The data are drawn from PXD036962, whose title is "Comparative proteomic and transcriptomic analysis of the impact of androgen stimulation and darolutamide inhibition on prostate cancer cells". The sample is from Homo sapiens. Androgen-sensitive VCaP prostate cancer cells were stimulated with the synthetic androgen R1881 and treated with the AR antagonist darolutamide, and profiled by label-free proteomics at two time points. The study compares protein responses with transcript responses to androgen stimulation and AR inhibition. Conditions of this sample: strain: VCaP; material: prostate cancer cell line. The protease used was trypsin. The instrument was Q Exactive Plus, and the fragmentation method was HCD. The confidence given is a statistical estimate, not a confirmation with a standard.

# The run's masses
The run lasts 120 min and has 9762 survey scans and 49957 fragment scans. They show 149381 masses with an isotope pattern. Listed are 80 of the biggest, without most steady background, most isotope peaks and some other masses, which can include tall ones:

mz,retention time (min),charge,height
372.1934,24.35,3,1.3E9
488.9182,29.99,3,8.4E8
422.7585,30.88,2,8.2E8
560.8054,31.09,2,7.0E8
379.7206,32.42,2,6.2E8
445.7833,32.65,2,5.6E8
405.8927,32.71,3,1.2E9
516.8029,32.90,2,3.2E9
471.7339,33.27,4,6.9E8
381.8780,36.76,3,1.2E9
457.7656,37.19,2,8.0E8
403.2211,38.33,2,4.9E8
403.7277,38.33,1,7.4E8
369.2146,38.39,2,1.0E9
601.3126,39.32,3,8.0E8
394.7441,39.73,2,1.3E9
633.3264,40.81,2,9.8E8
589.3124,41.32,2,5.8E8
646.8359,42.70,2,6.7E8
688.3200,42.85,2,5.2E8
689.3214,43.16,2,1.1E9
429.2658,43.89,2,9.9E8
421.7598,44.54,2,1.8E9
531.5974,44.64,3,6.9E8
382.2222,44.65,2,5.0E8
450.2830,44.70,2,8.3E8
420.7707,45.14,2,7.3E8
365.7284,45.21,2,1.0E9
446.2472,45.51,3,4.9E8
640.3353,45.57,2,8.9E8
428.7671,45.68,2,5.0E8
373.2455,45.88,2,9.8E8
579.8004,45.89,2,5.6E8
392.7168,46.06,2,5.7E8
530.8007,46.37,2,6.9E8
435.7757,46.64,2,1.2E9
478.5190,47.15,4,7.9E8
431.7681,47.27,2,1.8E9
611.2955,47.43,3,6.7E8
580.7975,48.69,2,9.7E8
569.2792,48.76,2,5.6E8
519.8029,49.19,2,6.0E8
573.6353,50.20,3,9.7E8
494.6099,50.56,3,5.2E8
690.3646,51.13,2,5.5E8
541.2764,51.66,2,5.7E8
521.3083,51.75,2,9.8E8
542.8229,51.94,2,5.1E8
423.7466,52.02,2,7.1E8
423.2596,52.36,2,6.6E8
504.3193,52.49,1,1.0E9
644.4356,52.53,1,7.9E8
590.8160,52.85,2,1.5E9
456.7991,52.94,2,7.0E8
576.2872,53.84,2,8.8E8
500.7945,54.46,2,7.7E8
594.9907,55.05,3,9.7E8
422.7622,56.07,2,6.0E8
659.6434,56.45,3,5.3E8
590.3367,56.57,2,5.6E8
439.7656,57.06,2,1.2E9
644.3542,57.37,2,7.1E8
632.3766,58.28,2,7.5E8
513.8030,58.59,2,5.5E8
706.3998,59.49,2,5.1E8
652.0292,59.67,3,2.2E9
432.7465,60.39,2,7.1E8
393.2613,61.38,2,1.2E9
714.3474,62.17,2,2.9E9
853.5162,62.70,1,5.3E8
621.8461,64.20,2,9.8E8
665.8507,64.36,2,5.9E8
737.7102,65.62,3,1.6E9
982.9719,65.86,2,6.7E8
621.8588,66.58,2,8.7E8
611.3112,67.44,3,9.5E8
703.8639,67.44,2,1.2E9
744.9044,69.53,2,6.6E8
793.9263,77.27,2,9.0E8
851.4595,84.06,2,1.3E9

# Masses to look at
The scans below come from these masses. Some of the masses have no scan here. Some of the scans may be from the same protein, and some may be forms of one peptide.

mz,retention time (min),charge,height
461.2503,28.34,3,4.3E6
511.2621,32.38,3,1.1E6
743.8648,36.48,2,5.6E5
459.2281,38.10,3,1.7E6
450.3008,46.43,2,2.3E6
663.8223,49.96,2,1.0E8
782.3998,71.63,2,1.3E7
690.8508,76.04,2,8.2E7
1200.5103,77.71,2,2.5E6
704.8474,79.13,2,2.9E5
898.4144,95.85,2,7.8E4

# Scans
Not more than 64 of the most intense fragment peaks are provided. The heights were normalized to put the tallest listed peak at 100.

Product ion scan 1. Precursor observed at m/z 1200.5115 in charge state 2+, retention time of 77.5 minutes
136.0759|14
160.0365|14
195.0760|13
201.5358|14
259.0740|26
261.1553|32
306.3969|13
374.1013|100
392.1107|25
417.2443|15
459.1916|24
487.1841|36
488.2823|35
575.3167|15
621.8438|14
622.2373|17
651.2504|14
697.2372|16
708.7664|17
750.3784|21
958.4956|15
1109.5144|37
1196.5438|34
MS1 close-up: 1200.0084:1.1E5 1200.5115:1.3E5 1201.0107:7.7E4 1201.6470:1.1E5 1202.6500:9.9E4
Likeliest peptide: EM[Oxidation]DLYEDYQSPFDFDAGVNK as its M+1 isotope (prob. 90%)
Assignments:
  261.16 y2
  417.24 y4
  488.28 y5
  750.38 y7
  1109.51 y10
  1196.54 y11
  392.11 b3
  259.07 b2-18
  374.10 b3-18
  487.18 b4-18
  136.08 Y immonium

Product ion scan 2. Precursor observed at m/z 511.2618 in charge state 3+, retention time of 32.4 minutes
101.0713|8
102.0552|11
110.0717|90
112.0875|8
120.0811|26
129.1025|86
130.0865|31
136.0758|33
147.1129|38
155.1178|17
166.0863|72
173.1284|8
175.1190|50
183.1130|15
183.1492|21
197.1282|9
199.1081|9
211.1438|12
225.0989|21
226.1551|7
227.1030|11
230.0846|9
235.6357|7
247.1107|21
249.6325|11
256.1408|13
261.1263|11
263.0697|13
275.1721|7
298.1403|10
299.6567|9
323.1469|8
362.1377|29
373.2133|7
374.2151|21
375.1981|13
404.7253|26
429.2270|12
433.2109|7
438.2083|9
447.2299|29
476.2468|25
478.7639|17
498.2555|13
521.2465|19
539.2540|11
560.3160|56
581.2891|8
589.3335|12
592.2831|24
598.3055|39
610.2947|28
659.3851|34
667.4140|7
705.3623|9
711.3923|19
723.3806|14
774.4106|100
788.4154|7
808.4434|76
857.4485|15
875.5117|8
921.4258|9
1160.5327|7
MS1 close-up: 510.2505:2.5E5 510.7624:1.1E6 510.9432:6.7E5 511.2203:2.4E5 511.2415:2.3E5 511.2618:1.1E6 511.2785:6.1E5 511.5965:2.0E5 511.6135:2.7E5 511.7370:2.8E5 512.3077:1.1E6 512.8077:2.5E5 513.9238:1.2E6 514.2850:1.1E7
Likeliest peptide: RGFHM[Oxidation]VTNESPLK (prob. 90%)
Assignments:
  147.11 y1
  788.42 y7
  498.26 b4
  249.63 b4^2
  323.15 b5^2
  129.10 y1-18
  130.09 y1-17
  102.06 E immonium
  110.07 H immonium
  112.09 R-17 immonium
  120.08 F immonium
Apparently also in the isolation window: HSAAATALPLSHGAAR, 3+, precursor 510.94. Ions: y1 175.12, b2 225.10, y4 374.22, b5 438.21, b6 539.25, y6 598.31, b7 610.29, y7 711.39, b8 723.38, y8 808.44

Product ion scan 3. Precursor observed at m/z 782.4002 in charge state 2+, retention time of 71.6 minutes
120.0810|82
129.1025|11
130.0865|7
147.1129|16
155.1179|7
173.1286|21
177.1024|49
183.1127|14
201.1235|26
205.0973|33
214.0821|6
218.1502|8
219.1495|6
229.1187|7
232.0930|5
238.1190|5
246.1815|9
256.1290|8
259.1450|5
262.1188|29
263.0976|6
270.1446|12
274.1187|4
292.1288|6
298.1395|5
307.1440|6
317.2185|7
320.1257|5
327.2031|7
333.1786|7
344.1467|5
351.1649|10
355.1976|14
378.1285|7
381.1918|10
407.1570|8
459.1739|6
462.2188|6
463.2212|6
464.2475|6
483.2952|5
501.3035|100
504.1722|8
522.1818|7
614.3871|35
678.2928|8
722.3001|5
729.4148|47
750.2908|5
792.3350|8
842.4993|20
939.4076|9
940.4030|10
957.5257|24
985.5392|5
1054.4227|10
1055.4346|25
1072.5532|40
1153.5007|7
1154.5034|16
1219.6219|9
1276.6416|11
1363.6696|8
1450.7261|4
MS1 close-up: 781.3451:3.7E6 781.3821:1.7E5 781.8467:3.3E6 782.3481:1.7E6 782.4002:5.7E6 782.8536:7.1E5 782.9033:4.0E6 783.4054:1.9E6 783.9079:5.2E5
Likeliest peptide: LSSGFDDIDLPSAVK (prob. 99%)
Assignments:
  147.11 y1
  246.18 y2
  317.22 y3
  501.30 y5
  614.39 y6
  729.41 y7
  842.50 y8
  957.53 y9
  1072.55 y10
  1219.62 y11
  1276.64 y12
  1363.67 y13
  201.12 b2
  722.30 b7
  129.10 y1-18
  130.09 y1-17
  483.30 y5-18
  183.11 b2-18
  270.14 b3-18
  173.13 a2
  214.08 int(SSG-18)
  229.12 int(DI)
  232.09 int(SSG)
  238.12 int(PSA-18)
  256.13 int(PSA)
  274.12 int(SGF-18)
  292.13 int(SGF)
  320.13 int(GFD)
  344.15 int(DDI)
  355.20 int(PSAV)
  378.13 int(FDD)
  407.16 int(SGFD)
  459.17 int(DDID)
  120.08 F immonium
Apparently also in the isolation window: GFGFVDFNSEEDAK, 2+, precursor 781.35. Ions: b2 205.10, y2 218.15, b3 262.12, y3 333.18, y4 462.22, y6 678.29, y7 792.34, y8 939.41, y10 1153.50

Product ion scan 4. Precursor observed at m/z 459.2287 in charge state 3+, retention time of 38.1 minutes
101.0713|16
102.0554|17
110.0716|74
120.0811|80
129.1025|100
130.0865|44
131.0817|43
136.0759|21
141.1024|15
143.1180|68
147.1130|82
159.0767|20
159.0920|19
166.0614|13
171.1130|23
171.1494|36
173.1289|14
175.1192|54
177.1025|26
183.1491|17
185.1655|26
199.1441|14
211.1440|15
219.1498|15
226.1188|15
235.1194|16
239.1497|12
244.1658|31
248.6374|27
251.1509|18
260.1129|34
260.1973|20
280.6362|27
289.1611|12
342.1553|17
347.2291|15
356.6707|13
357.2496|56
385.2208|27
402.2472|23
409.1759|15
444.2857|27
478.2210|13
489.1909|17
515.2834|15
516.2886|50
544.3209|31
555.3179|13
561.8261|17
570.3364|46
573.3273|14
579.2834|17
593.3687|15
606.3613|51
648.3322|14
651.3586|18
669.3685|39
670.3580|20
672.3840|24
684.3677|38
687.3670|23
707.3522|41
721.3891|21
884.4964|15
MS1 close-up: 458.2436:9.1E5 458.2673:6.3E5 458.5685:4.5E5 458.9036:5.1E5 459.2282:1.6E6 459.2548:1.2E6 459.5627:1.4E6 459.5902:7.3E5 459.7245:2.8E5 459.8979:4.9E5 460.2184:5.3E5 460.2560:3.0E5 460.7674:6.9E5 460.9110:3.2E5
Likeliest peptide: GFHM[Oxidation]VTNESPLK (prob. 99%)
Assignments:
  147.11 y1
  260.20 y2
  357.25 y3
  444.29 y4
  573.33 y5
  687.37 y6
  342.16 b3
  489.19 b4
  129.10 y1-18
  130.09 y1-17
  555.32 y5-18
  177.10 a2
  102.06 E immonium
  110.07 H immonium
  120.08 F immonium

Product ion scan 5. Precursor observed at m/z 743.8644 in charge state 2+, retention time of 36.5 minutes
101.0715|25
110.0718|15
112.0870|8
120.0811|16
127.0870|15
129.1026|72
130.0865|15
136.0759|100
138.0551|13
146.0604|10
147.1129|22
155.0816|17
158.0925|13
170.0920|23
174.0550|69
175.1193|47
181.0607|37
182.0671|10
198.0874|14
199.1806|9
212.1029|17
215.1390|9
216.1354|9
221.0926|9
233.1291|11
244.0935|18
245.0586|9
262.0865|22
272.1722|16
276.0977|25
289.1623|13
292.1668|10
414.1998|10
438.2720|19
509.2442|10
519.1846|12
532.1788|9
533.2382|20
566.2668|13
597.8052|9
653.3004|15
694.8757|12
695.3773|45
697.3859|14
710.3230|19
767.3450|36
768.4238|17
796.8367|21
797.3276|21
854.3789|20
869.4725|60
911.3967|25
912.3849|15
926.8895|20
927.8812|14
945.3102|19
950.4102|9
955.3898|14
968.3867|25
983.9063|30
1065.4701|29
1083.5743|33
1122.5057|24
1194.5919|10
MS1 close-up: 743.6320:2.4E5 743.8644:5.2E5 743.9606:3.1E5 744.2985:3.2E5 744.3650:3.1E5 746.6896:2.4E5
Likeliest peptide: GW[Dioxidation]QDVTATSAYKK (prob. 90%)
Assignments:
  147.11 y1
  438.27 y3
  697.39 y6
  768.42 y7
  869.47 y8
  1083.57 y10
  276.10 b2
  519.18 b4
  129.10 y1-18
  130.09 y1-17
  1194.59 y11-17
  597.81 y11-17^2
  101.07 Q immonium
  136.08 Y immonium

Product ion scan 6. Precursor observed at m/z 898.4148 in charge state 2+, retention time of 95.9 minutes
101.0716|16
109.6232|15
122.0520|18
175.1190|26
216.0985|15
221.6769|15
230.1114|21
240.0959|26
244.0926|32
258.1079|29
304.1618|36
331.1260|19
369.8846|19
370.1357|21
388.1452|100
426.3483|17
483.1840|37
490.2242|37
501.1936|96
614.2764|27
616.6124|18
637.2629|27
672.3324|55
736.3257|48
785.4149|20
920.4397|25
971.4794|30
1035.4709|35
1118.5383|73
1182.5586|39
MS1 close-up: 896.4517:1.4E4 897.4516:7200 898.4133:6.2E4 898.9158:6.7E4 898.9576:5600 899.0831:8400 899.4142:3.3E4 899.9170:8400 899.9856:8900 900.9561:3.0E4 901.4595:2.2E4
Likeliest peptide: [Acetyl]-AGSQDIFDAIVM[Oxidation]ADER (prob. 99%)
Assignments:
  175.12 y1
  304.16 y2
  490.22 y4
  637.26 y5
  736.33 y6
  920.44 y8
  1035.47 y9
  1182.56 y10
  258.11 b3
  501.19 b5
  614.28 b6
  672.33 y6-64
  785.41 y7-64
  971.48 y9-64
  1118.54 y10-64
  240.10 b3-18
  483.18 b5-18
  230.11 a3
  216.10 int(SQ)
  244.09 int(QD)
  331.13 int(SQD)
  388.15 int(GSQD)
  101.07 Q immonium

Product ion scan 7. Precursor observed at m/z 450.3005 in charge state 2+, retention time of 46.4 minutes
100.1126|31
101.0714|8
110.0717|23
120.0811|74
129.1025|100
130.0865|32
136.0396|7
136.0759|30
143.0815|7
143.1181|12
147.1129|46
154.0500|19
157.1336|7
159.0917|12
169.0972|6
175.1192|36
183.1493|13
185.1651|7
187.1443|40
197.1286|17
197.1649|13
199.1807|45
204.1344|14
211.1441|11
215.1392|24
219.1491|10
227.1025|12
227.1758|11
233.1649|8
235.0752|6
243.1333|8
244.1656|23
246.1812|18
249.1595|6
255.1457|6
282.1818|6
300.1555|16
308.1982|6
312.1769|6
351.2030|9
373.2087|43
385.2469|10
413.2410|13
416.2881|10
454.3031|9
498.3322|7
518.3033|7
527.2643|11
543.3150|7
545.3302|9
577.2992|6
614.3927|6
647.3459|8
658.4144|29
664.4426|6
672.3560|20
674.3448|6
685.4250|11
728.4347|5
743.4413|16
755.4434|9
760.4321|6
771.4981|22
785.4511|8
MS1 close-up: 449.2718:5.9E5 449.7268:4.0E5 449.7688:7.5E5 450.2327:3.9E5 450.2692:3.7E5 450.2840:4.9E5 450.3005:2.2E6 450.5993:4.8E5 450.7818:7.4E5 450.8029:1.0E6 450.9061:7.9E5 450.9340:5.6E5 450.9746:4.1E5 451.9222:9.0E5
Likeliest peptide: KLLGEIVK (prob. 50%); KLLEGIVK (prob. 30%); KLLELGVK (prob. 15%)
Different peptides fit this precursor.
Assignments for the leading candidate:
  147.11 y1
  246.18 y2
  545.33 y5
  658.41 y6
  771.50 y7
  129.10 y1-18
  130.09 y1-17

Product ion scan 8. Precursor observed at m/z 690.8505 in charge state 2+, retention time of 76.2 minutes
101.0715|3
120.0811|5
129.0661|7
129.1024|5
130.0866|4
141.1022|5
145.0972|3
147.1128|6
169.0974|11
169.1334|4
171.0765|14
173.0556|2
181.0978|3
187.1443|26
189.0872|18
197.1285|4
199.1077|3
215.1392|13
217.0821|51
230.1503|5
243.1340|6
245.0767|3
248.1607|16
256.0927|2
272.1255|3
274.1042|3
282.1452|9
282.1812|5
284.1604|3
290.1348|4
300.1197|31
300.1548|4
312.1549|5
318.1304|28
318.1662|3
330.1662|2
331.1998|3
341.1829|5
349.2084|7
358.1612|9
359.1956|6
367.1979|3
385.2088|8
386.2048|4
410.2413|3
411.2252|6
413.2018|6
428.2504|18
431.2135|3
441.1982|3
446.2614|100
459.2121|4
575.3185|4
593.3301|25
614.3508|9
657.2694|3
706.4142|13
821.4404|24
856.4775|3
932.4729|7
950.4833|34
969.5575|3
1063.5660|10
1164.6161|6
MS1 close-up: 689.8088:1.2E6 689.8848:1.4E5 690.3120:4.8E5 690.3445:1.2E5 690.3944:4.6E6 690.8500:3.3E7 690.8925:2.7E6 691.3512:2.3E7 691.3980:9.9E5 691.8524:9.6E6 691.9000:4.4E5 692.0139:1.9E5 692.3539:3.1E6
Likeliest peptide: TDTLEDLFPTTK (prob. 99%)
Assignments:
  147.11 y1
  248.16 y2
  349.21 y3
  446.26 y4
  593.33 y5
  706.41 y6
  821.44 y7
  411.23 y7^2
  950.48 y8
  1063.57 y9
  1164.62 y10
  217.08 b2
  318.13 b3
  431.21 b4
  129.10 y1-18
  130.09 y1-17
  230.15 y2-18
  331.20 y3-18
  428.25 y4-18
  575.32 y5-18
  932.47 y8-18
  300.12 b3-18
  413.20 b4-18
  657.27 b6-18
  189.09 a2
  290.13 a3
  181.10 int(PT-18)
  187.14 int(TL-28)
  197.13 int(TL-18)
  199.11 int(PT)
  215.14 int(TL)
  243.13 int(LE)
  245.08 int(ED)
  282.15 int(PTT-18)
  300.15 int(PTT)
  312.15 int(DTL-18)
  330.17 int(DTL)
  358.16 int(LED)
  459.21 int(DTLE)
  120.08 F immonium

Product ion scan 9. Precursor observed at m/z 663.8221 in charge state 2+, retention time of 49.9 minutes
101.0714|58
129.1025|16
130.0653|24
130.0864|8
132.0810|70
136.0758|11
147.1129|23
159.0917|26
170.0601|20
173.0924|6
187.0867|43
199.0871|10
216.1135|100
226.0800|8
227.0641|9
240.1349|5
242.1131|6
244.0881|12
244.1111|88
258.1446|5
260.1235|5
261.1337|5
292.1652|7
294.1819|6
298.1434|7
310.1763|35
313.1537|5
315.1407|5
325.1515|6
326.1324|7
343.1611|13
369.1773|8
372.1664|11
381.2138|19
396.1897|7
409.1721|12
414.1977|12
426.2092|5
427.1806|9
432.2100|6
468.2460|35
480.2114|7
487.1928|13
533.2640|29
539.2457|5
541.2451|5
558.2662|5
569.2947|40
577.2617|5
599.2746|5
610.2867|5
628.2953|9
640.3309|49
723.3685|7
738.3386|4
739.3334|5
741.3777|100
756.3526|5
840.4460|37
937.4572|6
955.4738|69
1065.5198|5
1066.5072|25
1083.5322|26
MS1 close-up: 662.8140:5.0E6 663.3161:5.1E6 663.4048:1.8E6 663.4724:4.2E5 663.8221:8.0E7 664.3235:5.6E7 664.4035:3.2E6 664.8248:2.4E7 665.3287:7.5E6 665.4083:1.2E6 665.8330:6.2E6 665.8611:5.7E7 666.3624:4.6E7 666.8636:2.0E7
Likeliest peptide: GWQDVTATSAYK (prob. 99%)
Assignments:
  147.11 y1
  310.18 y2
  381.21 y3
  468.25 y4
  569.29 y5
  640.33 y6
  741.38 y7
  840.45 y8
  955.47 y9
  1083.53 y10
  244.11 b2
  372.17 b3
  487.19 b4
  129.10 y1-18
  130.09 y1-17
  292.17 y2-18
  723.37 y7-18
  937.46 y9-18
  1065.52 y10-18
  1066.51 y10-17
  533.26 y10-18^2
  216.11 a2
  173.09 int(TA)
  242.11 int(ATS-18)
  260.12 int(ATS)
  343.16 int(QDV)
  101.07 Q immonium
  136.08 Y immonium
  159.09 W immonium

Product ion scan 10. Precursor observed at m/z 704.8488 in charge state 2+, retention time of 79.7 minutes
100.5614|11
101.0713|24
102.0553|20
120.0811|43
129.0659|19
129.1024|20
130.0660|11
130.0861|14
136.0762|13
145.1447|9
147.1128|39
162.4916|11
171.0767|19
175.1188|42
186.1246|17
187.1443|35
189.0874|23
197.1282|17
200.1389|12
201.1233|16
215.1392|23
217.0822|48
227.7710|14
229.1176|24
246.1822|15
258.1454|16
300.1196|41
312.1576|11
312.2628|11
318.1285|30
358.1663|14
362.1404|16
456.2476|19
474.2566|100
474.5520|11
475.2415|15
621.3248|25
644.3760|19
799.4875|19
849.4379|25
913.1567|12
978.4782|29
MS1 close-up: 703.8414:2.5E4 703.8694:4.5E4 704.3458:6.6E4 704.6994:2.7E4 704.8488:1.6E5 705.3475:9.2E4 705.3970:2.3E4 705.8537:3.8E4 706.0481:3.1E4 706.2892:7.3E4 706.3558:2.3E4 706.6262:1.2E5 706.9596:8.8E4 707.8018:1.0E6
Relative to scan 8, the neutral mass is about 28.00 Da heavier. Shared peaks include scan 8's b2, b3 and y1. Shifted by that mass: that scan's y4 to 474.26, y5 to 621.32, y7 to 849.44, y8 to 978.48.
Likeliest peptide: TDTLEDLFPTT[Formyl]K (prob. 60%); TDTLEDLFPT[Formyl]TK (prob. 30%)
These differ only in where the modification sits.
Assignments for the leading candidate:
  147.11 y1
  474.26 y4
  621.32 y5
  849.44 y7
  978.48 y8
  217.08 b2
  318.13 b3
  129.10 y1-18
  130.09 y1-17
  258.15 y2-18
  456.25 y4-18
  300.12 b3-18
  189.09 a2
  187.14 int(TL-28)
  197.13 int(TL-18)
  201.12 int(DL-28)
  215.14 int(TL)
  229.12 int(DL)
  102.06 E immonium
  120.08 F immonium

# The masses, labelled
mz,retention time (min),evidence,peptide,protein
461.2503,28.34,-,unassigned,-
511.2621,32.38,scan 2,RGFHM[Oxidation]VTNESPLK,UBE3A
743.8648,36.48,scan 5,GW[Dioxidation]QDVTATSAYKK,TPD52
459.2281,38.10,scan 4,GFHM[Oxidation]VTNESPLK,UBE3A
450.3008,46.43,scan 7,KLLGEIVK (only a guess),-
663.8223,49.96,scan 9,GWQDVTATSAYK,TPD52
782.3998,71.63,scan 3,LSSGFDDIDLPSAVK,PKP3
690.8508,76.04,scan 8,TDTLEDLFPTTK,XRCC5
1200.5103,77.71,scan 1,EM[Oxidation]DLYEDYQSPFDFDAGVNK as its M+1 isotope,TPD52
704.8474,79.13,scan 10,TDTLEDLFPTT[Formyl]K (site uncertain),XRCC5
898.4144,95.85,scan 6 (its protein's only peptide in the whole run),[Acetyl]-AGSQDIFDAIVM[Oxidation]ADER,LTO1 (rests on one peptide)

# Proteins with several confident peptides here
- Scans 1, 5 and 9: 3 peptides of Tumor protein D52 (TPD52, P55327). These scans cover residues 5-24 and 126-138 of its 224 residues.
- Scans 2 and 4: 2 peptides of Ubiquitin-protein ligase E3A (UBE3A, Q05086). These scans cover residues 735-747 of its 875 residues.